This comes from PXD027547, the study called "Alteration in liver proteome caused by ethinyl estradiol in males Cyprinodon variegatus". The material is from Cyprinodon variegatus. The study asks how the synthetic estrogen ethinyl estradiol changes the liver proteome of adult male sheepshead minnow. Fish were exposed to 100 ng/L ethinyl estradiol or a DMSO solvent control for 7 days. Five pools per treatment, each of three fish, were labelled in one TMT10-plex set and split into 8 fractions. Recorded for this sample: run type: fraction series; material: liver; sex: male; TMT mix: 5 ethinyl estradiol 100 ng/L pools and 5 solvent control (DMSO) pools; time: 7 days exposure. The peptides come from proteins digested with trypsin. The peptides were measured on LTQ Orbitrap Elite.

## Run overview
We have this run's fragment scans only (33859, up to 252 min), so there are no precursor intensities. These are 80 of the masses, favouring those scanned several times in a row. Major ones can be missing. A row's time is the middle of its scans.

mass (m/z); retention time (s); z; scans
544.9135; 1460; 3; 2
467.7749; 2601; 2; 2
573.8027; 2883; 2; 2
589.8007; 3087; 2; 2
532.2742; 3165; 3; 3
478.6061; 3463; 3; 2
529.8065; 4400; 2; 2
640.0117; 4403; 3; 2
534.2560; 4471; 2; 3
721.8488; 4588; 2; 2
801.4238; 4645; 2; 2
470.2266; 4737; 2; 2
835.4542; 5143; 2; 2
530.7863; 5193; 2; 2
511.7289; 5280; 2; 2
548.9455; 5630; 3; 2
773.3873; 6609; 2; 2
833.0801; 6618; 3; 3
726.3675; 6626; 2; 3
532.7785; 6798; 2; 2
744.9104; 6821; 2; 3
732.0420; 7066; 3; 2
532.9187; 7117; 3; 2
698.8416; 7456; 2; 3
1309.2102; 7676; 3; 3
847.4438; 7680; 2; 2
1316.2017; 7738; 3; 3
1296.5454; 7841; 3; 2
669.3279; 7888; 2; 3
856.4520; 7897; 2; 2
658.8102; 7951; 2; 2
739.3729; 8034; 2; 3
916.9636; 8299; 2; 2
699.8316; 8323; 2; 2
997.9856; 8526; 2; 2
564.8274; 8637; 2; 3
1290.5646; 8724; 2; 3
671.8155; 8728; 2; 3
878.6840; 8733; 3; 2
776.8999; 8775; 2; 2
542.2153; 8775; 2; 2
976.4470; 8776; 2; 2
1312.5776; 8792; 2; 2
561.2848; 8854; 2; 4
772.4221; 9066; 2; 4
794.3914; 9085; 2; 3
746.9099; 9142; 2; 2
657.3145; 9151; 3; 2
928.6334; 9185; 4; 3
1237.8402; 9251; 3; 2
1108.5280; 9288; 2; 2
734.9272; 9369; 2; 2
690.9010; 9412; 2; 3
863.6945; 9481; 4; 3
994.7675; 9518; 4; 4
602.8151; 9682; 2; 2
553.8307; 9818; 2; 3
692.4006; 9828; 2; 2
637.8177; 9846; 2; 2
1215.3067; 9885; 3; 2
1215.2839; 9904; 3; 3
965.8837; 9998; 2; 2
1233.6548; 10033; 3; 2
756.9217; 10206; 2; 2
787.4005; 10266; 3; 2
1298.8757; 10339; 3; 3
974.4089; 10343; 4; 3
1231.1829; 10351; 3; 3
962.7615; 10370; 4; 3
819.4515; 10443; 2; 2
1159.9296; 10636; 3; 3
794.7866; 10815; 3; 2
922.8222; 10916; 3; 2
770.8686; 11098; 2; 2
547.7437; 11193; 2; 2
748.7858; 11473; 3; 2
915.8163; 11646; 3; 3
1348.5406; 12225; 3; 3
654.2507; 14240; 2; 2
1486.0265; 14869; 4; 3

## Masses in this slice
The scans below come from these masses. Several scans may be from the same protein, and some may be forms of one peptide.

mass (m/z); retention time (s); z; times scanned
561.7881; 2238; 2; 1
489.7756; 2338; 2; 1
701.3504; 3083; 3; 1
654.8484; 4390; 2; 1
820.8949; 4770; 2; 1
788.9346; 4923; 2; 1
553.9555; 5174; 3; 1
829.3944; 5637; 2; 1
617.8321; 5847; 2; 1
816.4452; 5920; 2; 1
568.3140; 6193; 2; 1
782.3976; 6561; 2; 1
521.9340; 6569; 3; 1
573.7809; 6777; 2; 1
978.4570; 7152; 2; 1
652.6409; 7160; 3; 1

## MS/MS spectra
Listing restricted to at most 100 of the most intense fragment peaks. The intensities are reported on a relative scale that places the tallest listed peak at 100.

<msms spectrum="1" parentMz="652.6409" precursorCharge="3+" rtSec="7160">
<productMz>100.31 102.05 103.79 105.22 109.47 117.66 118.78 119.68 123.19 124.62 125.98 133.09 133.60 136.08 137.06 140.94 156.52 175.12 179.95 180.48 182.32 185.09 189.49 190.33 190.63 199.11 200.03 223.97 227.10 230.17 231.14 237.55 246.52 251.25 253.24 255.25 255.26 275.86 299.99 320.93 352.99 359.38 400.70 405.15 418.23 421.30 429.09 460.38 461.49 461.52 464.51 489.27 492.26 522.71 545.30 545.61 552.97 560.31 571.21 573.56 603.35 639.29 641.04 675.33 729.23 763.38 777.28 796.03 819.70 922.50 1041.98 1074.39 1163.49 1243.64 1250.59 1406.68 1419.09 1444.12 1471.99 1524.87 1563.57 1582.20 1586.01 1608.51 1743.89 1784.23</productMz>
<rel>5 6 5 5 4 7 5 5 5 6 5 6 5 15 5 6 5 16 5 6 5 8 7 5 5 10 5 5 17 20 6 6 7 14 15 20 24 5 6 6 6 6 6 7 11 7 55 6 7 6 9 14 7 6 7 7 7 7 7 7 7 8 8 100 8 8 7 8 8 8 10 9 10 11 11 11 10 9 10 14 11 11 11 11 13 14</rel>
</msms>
Assigned peaks: {"675.33": "b5", "230.17": "whole tag", "175.12": "y1", "136.08": "immonium Y", "489.27": "b3", "418.23": "b2", "763.38": "y7", "560.31": "b4", "545.30": "y5", "405.15": "int(SMGE)", "102.05": "immonium E"}
Rank 1: [TMT6plex]-GMAADPEEYSMGELAR
Certainty: 90%
Alternative assignments: none close

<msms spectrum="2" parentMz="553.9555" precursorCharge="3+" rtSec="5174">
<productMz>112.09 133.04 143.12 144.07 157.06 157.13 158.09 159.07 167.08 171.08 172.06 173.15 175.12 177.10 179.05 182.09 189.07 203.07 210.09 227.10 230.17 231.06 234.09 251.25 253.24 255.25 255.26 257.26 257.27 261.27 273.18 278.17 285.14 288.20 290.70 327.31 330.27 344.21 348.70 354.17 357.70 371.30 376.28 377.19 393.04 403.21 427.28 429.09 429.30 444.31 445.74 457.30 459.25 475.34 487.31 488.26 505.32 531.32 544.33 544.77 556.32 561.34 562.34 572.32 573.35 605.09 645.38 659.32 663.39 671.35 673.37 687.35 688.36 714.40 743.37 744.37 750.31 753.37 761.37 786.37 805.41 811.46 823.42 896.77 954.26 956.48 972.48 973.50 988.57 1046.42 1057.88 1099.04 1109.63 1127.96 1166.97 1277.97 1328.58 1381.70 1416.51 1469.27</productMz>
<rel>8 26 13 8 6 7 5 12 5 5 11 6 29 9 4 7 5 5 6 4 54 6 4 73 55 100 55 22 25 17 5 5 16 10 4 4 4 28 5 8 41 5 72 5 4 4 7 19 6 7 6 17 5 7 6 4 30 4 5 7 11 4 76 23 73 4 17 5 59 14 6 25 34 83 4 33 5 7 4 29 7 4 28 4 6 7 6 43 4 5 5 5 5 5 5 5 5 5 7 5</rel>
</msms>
Assigned peaks: {"573.35": "y4", "230.17": "whole tag", "973.50": "y8", "744.37": "b5", "786.37": "y6-NH3", "175.12": "y1", "344.21": "b1", "687.35": "b4", "572.32": "b3", "457.30": "b2", "671.35": "y5-NH3", "556.32": "y4-NH3", "288.20": "y2", "112.09": "immonium R-NH3", "444.31": "y3", "427.28": "y3-NH3", "544.77": "y9 2+", "956.48": "y8-NH3", "972.48": "b7", "429.30": "a2", "158.09": "y1-NH3", "278.17": "y4-H2O 2+", "544.33": "a3", "743.37": "b11 2+"}
Rank 1: [TMT6plex]-NLDDGLDDERLR
Certainty: 55%
Alternative assignments: [TMT6plex]-NLDDGIDDERLR (40%)
I/L variants: identical fragment masses.

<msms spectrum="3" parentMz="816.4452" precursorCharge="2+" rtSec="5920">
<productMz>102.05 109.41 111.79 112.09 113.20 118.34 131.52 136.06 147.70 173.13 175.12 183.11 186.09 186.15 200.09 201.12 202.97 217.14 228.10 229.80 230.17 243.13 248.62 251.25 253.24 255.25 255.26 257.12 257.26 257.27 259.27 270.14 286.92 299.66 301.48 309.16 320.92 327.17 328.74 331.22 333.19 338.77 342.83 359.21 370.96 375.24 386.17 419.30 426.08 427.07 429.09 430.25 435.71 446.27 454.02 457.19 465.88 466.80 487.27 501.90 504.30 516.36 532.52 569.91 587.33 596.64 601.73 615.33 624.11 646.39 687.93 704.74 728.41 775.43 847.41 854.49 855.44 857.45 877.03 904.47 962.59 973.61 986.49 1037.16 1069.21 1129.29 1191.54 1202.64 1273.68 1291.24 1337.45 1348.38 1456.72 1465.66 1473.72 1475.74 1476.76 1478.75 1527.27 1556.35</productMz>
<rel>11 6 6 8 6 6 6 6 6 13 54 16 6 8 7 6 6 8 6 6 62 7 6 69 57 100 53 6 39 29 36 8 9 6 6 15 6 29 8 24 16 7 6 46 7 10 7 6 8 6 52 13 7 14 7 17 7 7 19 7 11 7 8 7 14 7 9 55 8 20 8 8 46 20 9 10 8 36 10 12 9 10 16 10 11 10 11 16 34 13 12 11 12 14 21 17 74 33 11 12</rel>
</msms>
Assigned peaks: {"230.17": "whole tag", "615.33": "b4", "175.12": "y1", "728.41": "b5", "359.21": "b1", "857.45": "b6", "1273.68": "y12", "331.22": "a1", "775.43": "y7", "646.39": "y6", "487.27": "b3", "986.49": "b7", "1202.64": "y11", "446.27": "y4", "587.33": "a4", "430.25": "b2", "904.47": "y8", "102.05": "immonium E", "375.24": "y3", "112.09": "immonium R-NH3", "257.12": "int(AGQ)"}
Rank 1: [TMT6plex]-EAGQLEETVATVR
Certainty: 99%
Alternative assignments: none close

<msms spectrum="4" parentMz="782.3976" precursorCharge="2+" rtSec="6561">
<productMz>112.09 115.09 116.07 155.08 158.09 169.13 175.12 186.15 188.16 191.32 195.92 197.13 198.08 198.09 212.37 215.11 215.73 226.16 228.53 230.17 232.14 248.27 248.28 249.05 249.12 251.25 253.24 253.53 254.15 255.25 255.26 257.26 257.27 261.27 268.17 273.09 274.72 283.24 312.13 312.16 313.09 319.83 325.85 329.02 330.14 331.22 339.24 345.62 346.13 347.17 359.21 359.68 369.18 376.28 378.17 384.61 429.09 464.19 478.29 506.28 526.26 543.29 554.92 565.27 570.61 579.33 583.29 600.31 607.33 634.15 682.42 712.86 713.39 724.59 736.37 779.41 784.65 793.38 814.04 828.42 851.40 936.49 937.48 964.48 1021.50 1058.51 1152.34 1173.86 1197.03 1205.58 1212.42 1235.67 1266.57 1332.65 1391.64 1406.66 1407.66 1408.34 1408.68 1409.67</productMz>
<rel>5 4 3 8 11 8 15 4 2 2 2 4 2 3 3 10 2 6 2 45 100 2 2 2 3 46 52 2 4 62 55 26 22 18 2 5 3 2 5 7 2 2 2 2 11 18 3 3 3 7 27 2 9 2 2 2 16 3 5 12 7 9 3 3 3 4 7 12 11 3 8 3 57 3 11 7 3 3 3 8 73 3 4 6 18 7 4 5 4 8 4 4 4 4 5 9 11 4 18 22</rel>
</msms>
Assigned peaks: {"232.14": "y2", "851.40": "b5", "713.39": "y7", "230.17": "whole tag", "359.21": "b1", "1021.50": "b7", "331.22": "a1", "175.12": "y1", "506.28": "b2", "600.31": "y6", "158.09": "y1-NH3", "607.33": "b3", "330.14": "y3-NH3", "736.37": "b4", "215.11": "y2-NH3", "369.18": "int(GPVD)", "543.29": "y5", "169.13": "int(PV-CO)", "828.42": "y8", "1205.58": "y11", "155.08": "int(GP)", "526.26": "y5-NH3", "1058.51": "y10", "583.29": "y6-NH3", "347.17": "y3", "312.16": "int(PVD)", "964.48": "b6", "478.29": "a2", "112.09": "immonium R-NH3", "254.15": "int(GPV)", "579.33": "a3", "197.13": "int(PV)", "1332.65": "b10", "936.49": "a6", "346.13": "int(TED)", "249.12": "int(FT)", "268.17": "int(LGP)", "378.17": "int(FTE)"}
Rank 1: [TMT6plex]-EFTEDLGPVDGR
Certainty: 99%
Alternative assignments: none close

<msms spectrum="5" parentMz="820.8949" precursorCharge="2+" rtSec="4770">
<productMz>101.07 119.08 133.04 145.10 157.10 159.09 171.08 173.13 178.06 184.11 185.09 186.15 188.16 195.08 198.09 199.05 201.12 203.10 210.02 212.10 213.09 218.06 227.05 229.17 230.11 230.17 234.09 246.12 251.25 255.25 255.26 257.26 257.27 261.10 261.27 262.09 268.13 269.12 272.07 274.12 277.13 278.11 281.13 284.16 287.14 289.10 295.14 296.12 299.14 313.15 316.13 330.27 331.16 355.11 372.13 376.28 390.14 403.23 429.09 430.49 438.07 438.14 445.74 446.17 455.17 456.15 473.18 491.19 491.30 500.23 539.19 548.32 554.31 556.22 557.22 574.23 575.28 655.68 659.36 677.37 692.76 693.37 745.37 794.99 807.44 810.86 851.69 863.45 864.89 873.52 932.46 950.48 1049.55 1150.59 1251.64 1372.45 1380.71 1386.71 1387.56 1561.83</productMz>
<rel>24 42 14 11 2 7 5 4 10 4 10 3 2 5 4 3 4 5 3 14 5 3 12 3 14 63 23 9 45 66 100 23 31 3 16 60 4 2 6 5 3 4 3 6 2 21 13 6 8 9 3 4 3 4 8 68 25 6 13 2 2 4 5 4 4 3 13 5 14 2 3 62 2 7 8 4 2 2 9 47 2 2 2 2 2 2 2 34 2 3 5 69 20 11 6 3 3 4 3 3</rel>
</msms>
Assigned peaks: {"950.48": "y6", "376.28": "y1", "230.17": "whole tag", "548.32": "y3", "262.09": "b2", "677.37": "y4", "863.45": "y5", "390.14": "b3", "101.07": "immonium Q", "234.09": "a2", "1049.55": "y7", "133.04": "immonium C(cam)", "491.30": "y2", "473.18": "b4-H2O", "1150.59": "y8", "659.36": "y4-H2O", "313.15": "int(QTT-H2O)", "372.13": "b3-H2O", "159.09": "immonium W", "1251.64": "y9", "932.46": "y6-H2O", "491.19": "b4", "574.23": "b5-H2O", "331.16": "int(QTT)"}
Rank 1: TC[Carbamidomethyl]QTTVSWEGDK[TMT6plex]
Certainty: 99%
Alternative assignments: none close

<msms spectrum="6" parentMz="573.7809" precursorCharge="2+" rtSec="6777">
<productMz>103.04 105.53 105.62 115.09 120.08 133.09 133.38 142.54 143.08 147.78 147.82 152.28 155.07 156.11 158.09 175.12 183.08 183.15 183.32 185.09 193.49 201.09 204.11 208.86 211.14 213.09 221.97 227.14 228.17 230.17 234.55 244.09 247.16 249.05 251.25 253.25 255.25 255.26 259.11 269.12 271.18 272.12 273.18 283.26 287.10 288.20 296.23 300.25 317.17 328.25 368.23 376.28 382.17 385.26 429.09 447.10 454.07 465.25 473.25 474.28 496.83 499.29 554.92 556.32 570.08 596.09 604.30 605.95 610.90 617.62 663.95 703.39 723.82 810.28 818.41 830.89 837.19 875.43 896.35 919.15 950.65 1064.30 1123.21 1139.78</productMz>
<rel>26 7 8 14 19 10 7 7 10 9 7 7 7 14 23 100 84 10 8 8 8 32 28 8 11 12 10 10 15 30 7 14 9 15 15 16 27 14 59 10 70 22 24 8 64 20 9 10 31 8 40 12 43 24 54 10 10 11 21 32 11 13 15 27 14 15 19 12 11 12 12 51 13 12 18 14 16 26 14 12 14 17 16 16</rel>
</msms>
Assigned peaks: {"175.12": "y1", "183.08": "b2-H2O", "271.18": "y2-NH3", "703.39": "y6", "368.23": "y3-NH3", "201.09": "b2", "556.32": "y5", "875.43": "y8", "385.26": "y3", "158.09": "y1-NH3", "272.12": "b3", "288.20": "y2", "120.08": "immonium F", "818.41": "y7", "244.09": "int(AGD)", "499.29": "y4", "269.12": "int(GNP)"}
Rank 1: [Acetyl]-SAAGDFGNPLR
Certainty: 99%
Alternative assignments: none close

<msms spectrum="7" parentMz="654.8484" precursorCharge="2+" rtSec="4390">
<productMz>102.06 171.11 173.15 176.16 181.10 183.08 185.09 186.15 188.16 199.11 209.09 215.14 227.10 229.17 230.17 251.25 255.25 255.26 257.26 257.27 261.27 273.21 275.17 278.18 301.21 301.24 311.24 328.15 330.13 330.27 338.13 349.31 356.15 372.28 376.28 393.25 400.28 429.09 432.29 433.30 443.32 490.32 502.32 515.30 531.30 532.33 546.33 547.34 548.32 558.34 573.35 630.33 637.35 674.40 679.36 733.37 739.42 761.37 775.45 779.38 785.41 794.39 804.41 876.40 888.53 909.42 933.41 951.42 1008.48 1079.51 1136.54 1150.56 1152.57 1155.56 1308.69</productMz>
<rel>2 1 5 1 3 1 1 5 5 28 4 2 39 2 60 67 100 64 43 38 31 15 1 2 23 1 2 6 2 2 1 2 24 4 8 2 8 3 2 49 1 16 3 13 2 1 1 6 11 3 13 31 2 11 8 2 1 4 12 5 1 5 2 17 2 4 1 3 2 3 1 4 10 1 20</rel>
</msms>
Assigned peaks: {"230.17": "whole tag", "433.30": "y2", "630.33": "b4", "301.21": "b1", "1308.69": "parent", "876.40": "b6", "273.21": "a1", "515.30": "b3", "548.32": "y3", "679.36": "y4", "376.28": "y1", "400.28": "b2", "794.39": "y5", "372.28": "a2", "761.37": "b5", "909.42": "y6", "733.37": "a5", "330.13": "int(VDD)", "531.30": "y3-NH3", "1008.48": "y7", "933.41": "b7"}
Rank 1: [TMT6plex]-AVDDMN[Deamidated]GK[TMT6plex]
Certainty: 99%
Alternative assignments: none close

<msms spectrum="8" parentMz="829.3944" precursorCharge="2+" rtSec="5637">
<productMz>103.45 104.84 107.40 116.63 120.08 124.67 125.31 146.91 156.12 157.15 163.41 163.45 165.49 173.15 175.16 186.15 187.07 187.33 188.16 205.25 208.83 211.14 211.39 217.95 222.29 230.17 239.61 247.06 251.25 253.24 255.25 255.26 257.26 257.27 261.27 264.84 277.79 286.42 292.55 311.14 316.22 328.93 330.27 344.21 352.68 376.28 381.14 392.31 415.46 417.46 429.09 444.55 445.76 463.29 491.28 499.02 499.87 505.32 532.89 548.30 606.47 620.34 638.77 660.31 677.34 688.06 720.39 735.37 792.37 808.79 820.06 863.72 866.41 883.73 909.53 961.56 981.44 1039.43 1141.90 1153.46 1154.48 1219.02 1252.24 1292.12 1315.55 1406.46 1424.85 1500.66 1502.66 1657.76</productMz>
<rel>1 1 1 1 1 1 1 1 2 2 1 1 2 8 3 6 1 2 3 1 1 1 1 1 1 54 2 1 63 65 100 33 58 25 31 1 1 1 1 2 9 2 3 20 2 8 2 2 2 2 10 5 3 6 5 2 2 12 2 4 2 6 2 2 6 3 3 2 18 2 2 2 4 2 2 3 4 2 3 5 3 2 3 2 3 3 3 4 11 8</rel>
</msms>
Assigned peaks: {"230.17": "whole tag", "344.21": "b1", "792.37": "b5", "505.32": "y2", "316.22": "a1", "376.28": "y1", "1657.76": "parent", "463.29": "a2", "620.34": "y3", "677.34": "b4", "1153.46": "b8", "491.28": "b2", "981.44": "y6", "866.41": "y5", "548.30": "b3", "735.37": "y4", "120.08": "immonium F"}
Rank 1: [TMT6plex]-NFGEDMDDEK[TMT6plex]
Certainty: 99%
Alternative assignments: none close

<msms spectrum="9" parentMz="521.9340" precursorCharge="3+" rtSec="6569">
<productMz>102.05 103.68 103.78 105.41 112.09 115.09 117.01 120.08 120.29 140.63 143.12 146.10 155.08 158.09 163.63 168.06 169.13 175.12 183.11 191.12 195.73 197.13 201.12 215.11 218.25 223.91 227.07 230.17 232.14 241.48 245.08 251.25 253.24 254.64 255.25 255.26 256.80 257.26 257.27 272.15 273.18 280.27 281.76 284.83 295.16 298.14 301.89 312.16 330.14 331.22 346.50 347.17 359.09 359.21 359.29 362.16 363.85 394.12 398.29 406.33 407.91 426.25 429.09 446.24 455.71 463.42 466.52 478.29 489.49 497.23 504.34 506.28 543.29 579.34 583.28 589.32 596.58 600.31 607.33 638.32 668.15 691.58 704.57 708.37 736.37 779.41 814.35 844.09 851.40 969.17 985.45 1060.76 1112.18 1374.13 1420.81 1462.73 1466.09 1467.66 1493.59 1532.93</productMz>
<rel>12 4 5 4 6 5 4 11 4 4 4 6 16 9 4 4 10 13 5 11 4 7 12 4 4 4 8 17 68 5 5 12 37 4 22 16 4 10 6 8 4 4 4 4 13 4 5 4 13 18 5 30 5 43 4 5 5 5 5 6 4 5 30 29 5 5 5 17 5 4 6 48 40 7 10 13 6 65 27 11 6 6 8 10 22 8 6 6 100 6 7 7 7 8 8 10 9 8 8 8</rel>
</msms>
The same neutral mass as scan 4, in a different charge state and at about the same time. The peaks in common include that scan's b3, b4, b5, y1, y2, y3, y5 and y6.
Assigned peaks: {"851.40": "b5", "232.14": "y2", "600.31": "y6", "506.28": "b2", "359.21": "b1", "543.29": "y5", "347.17": "y3", "446.24": "y4", "607.33": "b3", "736.37": "b4", "331.22": "a1", "230.17": "whole tag", "478.29": "a2", "155.08": "int(GP)", "589.32": "b3-H2O", "175.12": "y1", "330.14": "y3-NH3", "102.05": "immonium E", "120.08": "immonium F", "708.37": "a4", "583.28": "y6-NH3", "169.13": "int(PV-CO)", "158.09": "y1-NH3", "227.07": "int(ED-H2O)", "272.15": "y5 2+", "197.13": "int(PV)", "579.34": "a3", "112.09": "immonium R-NH3", "245.08": "int(ED)", "312.16": "int(PVD)", "215.11": "y2-NH3"}
Rank 1: [TMT6plex]-EFTEDLGPVDGR
Certainty: 99%
Alternative assignments: none close

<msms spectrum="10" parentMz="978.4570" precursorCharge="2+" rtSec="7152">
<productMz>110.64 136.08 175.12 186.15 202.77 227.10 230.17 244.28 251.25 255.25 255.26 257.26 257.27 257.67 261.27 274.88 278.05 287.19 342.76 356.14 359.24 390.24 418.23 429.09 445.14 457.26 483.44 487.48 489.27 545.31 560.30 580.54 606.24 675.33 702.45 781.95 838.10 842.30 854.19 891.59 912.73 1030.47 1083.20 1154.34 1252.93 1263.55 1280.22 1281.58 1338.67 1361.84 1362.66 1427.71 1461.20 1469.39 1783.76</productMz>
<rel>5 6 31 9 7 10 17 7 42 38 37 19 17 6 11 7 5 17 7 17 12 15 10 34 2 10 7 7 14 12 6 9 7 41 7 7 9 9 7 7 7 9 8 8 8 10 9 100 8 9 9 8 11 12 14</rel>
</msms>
The same neutral mass as scan 1, in a different charge state and at about the same time. Shared peaks include that scan's b2, b3, b4, b5, y1 and y5.
Assigned peaks: {"1281.58": "y11", "675.33": "b5", "175.12": "y1", "287.19": "b1", "230.17": "whole tag", "356.14": "int(PEE)", "390.24": "a2", "489.27": "b3", "359.24": "y3", "545.31": "y5", "418.23": "b2", "1030.47": "b8", "606.24": "int(PEEYS)", "136.08": "immonium Y", "560.30": "b4"}
Rank 1: [TMT6plex]-GMAADPEEYSMGELAR
Certainty: 99%
Alternative assignments: none close

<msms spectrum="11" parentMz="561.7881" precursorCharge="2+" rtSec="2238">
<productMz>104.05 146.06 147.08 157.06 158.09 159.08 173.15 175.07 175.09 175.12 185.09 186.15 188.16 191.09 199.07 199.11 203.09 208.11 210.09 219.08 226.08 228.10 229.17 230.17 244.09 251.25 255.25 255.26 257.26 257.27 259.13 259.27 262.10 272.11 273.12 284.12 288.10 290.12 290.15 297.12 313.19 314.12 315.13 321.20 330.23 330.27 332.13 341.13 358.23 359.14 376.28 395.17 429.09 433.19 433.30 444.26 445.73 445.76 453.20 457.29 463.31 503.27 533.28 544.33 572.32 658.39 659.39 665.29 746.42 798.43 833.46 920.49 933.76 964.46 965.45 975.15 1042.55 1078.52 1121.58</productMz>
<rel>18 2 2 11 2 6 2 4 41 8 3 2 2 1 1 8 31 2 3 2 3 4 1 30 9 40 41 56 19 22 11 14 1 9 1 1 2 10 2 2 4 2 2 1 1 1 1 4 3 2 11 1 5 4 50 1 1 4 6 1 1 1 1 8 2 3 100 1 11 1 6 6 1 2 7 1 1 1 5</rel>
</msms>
Assigned peaks: {"659.39": "y4", "433.30": "y2", "175.09": "a2", "203.09": "b2", "230.17": "whole tag", "104.05": "immonium M", "157.06": "int(SS-H2O)", "376.28": "y1", "746.42": "y5", "290.12": "b3", "272.11": "b3-H2O", "244.09": "int(SSS-H2O)", "544.33": "y3-H2O", "159.08": "int(AS)", "920.49": "y7", "833.46": "y6", "175.07": "int(SS)", "185.09": "int(SP)", "147.08": "int(SS-CO)", "359.14": "b4-H2O", "284.12": "int(PEG)", "321.20": "y4-H2O 2+", "262.10": "int(SSS)"}
Rank 1: MASSSPEGK[TMT6plex]
Certainty: 99%
Alternative assignments: none close

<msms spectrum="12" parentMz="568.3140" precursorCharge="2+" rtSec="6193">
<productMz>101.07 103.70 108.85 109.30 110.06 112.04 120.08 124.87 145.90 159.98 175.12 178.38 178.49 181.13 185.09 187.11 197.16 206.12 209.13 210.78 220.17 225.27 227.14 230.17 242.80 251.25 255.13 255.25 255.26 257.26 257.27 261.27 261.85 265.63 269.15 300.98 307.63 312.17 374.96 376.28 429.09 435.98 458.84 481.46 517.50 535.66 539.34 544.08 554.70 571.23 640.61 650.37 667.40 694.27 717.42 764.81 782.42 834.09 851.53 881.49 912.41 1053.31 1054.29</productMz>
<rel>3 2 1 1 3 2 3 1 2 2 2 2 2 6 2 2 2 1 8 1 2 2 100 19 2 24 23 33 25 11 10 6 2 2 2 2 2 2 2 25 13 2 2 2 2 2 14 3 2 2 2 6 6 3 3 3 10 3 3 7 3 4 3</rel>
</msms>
Assigned peaks: none
Rank 1: no peptide assigned

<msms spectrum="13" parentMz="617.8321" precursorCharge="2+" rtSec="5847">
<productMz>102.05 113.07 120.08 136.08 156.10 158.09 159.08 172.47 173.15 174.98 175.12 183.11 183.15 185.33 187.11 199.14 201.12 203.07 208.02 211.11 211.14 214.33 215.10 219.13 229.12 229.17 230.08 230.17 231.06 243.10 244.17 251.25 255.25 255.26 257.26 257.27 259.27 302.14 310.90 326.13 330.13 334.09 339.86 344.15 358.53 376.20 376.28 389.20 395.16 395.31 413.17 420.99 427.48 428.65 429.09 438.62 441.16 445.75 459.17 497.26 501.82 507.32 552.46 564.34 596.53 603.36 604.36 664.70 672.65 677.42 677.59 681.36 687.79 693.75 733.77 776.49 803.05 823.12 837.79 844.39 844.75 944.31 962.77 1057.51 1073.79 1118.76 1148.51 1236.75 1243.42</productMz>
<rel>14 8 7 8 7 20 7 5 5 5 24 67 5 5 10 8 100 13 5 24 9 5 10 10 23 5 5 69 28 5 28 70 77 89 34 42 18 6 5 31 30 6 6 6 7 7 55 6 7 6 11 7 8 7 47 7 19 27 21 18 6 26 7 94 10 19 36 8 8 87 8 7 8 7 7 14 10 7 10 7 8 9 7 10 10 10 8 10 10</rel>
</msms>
Assigned peaks: {"201.12": "a2", "564.34": "y3", "677.42": "y4", "230.17": "whole tag", "376.28": "y1", "326.13": "b3-H2O", "330.13": "int(VDD)", "507.32": "y2", "211.11": "b2-H2O", "229.12": "b2", "459.17": "b4", "441.16": "b4-H2O", "102.05": "a1", "776.49": "y5", "344.15": "b3"}
Rank 1: EVDDVIGMK[TMT6plex]
Certainty: 99%
Alternative assignments: none close

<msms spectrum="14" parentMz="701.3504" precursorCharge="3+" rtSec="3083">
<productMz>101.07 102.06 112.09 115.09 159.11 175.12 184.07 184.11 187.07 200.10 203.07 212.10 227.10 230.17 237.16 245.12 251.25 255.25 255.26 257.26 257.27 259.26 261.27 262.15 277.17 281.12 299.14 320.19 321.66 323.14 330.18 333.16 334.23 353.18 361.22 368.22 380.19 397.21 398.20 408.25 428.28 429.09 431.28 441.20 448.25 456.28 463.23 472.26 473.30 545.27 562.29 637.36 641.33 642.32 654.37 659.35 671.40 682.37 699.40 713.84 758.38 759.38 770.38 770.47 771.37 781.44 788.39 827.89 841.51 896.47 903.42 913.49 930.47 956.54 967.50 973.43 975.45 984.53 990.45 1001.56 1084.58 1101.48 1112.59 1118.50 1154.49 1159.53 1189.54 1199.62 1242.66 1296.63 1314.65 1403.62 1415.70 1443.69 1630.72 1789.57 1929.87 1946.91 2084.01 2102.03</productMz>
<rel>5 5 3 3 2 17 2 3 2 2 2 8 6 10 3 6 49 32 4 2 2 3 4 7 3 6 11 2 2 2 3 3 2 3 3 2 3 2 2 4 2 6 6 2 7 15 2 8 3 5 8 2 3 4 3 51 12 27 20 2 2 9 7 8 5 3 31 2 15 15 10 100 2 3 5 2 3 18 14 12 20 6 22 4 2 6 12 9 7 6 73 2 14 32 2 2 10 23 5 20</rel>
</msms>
Assigned peaks: {"913.49": "b6", "1314.65": "b10", "659.35": "y6", "1443.69": "b11", "788.39": "y7", "682.37": "b4-NH3", "1112.59": "b8", "2102.03": "parent", "699.40": "b4", "984.53": "b7", "175.12": "y1", "896.47": "b6-NH3", "456.28": "b2-NH3", "1415.70": "a11", "990.45": "y9", "671.40": "a4", "1189.54": "y11", "299.14": "int(PNS)", "230.17": "whole tag", "903.42": "y8", "1199.62": "b9", "212.10": "int(PN)", "562.29": "y5", "262.15": "y2", "770.38": "y7-H2O", "448.25": "y4", "245.12": "y2-NH3", "1101.48": "y10-NH3", "227.10": "int(PE)", "281.12": "int(PNS-H2O)", "1296.63": "b10-H2O", "545.27": "y5-NH3", "102.06": "immonium E", "101.07": "immonium Q", "967.50": "b7-NH3", "1118.50": "y10", "642.32": "y6-NH3", "277.17": "b3-NH3 2+", "473.30": "b2", "956.54": "a7", "237.16": "b2 2+", "184.11": "int(PN-CO)", "781.44": "b5-NH3", "641.33": "y6-H2O", "112.09": "immonium R-NH3", "330.18": "y6 2+", "361.22": "y3", "713.84": "b11-NH3 2+", "203.07": "int(SD)", "321.66": "y6-NH3 2+", "441.20": "int(PEVD)", "827.89": "b13 2+", "398.20": "int(PNSV)", "187.07": "int(DA)", "200.10": "int(AQ)"}
Rank 1: [TMT6plex]-SRPEVDAQSDEPNSVSR
Certainty: 99%
Alternative assignments: none close

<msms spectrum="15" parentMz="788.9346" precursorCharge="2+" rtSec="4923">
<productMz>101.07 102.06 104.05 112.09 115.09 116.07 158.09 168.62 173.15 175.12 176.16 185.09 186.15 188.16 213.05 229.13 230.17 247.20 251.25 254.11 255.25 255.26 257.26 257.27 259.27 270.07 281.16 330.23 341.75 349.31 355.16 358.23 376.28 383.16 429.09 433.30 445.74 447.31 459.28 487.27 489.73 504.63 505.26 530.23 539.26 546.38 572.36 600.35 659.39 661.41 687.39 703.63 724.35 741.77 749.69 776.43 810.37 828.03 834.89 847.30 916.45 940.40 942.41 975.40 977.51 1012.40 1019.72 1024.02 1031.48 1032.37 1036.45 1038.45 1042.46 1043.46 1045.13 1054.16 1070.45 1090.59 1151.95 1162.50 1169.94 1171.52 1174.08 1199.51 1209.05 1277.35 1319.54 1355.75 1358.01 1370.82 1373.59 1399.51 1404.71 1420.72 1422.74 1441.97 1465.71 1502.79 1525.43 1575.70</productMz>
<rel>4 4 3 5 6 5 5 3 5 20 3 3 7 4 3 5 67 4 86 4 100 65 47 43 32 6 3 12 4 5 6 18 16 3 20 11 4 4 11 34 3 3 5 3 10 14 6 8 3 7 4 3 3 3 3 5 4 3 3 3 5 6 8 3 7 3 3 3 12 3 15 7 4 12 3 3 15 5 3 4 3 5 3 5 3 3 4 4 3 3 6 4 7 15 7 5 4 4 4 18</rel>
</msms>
Assigned peaks: {"230.17": "whole tag", "487.27": "b2", "358.23": "b1", "376.28": "y1", "546.38": "y3", "1031.48": "b7", "330.23": "a1", "459.28": "a2", "433.30": "y2", "600.35": "b3", "977.51": "y7", "661.41": "y4", "572.36": "a3", "776.43": "y5", "1090.59": "y8", "916.45": "b6", "687.39": "b4", "102.06": "immonium E", "101.07": "immonium Q", "445.74": "y6 2+", "659.39": "a4"}
Rank 1: [TMT6plex]-QEISNDDLGK[TMT6plex]
Certainty: 99%
Alternative assignments: none close

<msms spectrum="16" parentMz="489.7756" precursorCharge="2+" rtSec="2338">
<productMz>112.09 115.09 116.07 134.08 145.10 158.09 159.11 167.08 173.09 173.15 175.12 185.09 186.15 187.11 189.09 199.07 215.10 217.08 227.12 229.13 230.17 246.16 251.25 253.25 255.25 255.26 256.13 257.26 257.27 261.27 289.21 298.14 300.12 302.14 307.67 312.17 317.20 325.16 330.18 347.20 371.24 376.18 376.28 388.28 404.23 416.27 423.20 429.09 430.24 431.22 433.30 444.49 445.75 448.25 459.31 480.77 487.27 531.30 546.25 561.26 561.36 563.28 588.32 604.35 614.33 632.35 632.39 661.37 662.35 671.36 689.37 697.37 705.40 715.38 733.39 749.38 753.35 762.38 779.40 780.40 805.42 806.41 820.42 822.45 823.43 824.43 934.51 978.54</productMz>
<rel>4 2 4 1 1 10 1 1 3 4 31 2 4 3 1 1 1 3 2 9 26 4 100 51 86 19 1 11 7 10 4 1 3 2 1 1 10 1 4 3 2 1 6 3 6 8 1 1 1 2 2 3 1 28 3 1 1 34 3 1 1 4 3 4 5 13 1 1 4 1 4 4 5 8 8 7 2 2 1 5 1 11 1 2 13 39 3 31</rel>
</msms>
Assigned peaks: {"531.30": "b3", "175.12": "y1", "978.54": "parent", "448.25": "y4", "230.17": "whole tag", "632.35": "b4", "317.20": "b1", "158.09": "y1-NH3", "229.13": "y2-NH3", "416.27": "b2", "715.38": "b5-H2O", "733.39": "b5", "614.33": "b4-H2O", "705.40": "a5", "563.28": "y5", "330.18": "y3-NH3", "604.35": "a4", "246.16": "y2", "289.21": "a1", "112.09": "immonium R-NH3", "662.35": "y6", "388.28": "a2", "347.20": "y3", "546.25": "y5-NH3", "431.22": "y4-NH3", "430.24": "y4-H2O", "480.77": "parent-H2O 2+"}
Rank 1: [TMT6plex]-SVDTTAR
Certainty: 95%
Alternative assignments: none close

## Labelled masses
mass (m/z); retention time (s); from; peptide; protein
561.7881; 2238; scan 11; MASSSPEGK[TMT6plex]; POR
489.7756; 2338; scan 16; [TMT6plex]-SVDTTAR; Somatostatin-2 (A0A3Q2C7A0)
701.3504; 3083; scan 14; [TMT6plex]-SRPEVDAQSDEPNSVSR; Somatostatin-2 (A0A3Q2C7A0)
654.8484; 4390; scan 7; [TMT6plex]-AVDDMN[Deamidated]GK[TMT6plex]; Polyadenylate-binding protein (A0A3Q2EHS8)
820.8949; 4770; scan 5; TC[Carbamidomethyl]QTTVSWEGDK[TMT6plex]; Cellular retinoic acid-binding protein 1 (A0A3Q2C6M3)
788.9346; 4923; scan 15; [TMT6plex]-QEISNDDLGK[TMT6plex]; a variant or close relative of Cholesterol 24-hydroxylase (A0A3Q2E3A8)
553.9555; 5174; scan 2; [TMT6plex]-NLDDGLDDERLR (I or L uncertain); Polyadenylate-binding protein (A0A3Q2EHS8)
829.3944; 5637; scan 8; [TMT6plex]-NFGEDMDDEK[TMT6plex]; Polyadenylate-binding protein (A0A3Q2EHS8)
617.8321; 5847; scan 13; EVDDVIGMK[TMT6plex]; Cholesterol 24-hydroxylase (A0A3Q2E3A8)
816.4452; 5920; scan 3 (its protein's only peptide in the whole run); [TMT6plex]-EAGQLEETVATVR; MICOS complex subunit (A0A3Q2E0I7) (rests on one peptide)
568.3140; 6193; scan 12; not assigned; -
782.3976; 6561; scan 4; [TMT6plex]-EFTEDLGPVDGR; Cellular retinoic acid-binding protein 1 (A0A3Q2C6M3)
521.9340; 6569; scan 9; [TMT6plex]-EFTEDLGPVDGR; Cellular retinoic acid-binding protein 1 (A0A3Q2C6M3)
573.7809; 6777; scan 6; [Acetyl]-SAAGDFGNPLR; RAB6A, member RAS oncogene family (A0A3Q2DHV3)
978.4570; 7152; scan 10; [TMT6plex]-GMAADPEEYSMGELAR; POR
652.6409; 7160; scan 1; [TMT6plex]-GMAADPEEYSMGELAR; POR

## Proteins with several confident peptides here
- Scans 1, 10 and 11: 2 peptides of NADPH--cytochrome P450 reductase (POR, A0A3Q2CN51). These scans cover residues 109-124 and 406-414 of its 676 residues.
- Scans 2, 7 and 8: 3 peptides of Polyadenylate-binding protein (A0A3Q2EHS8). These scans cover residues 197-206, 247-254 and 300-311 of its 635 residues.
- Scans 4, 5 and 9: 2 peptides of Cellular retinoic acid-binding protein 1 (A0A3Q2C6M3). These scans cover residues 73-96 of its 138 residues.
- Scans 13 and 15: 2 peptides of Cholesterol 24-hydroxylase (A0A3Q2E3A8) or of its close relatives.
- Scans 14 and 16: 2 peptides of Somatostatin-2 (A0A3Q2C7A0). These scans cover residues 74-90 and 101-107 of its 124 residues.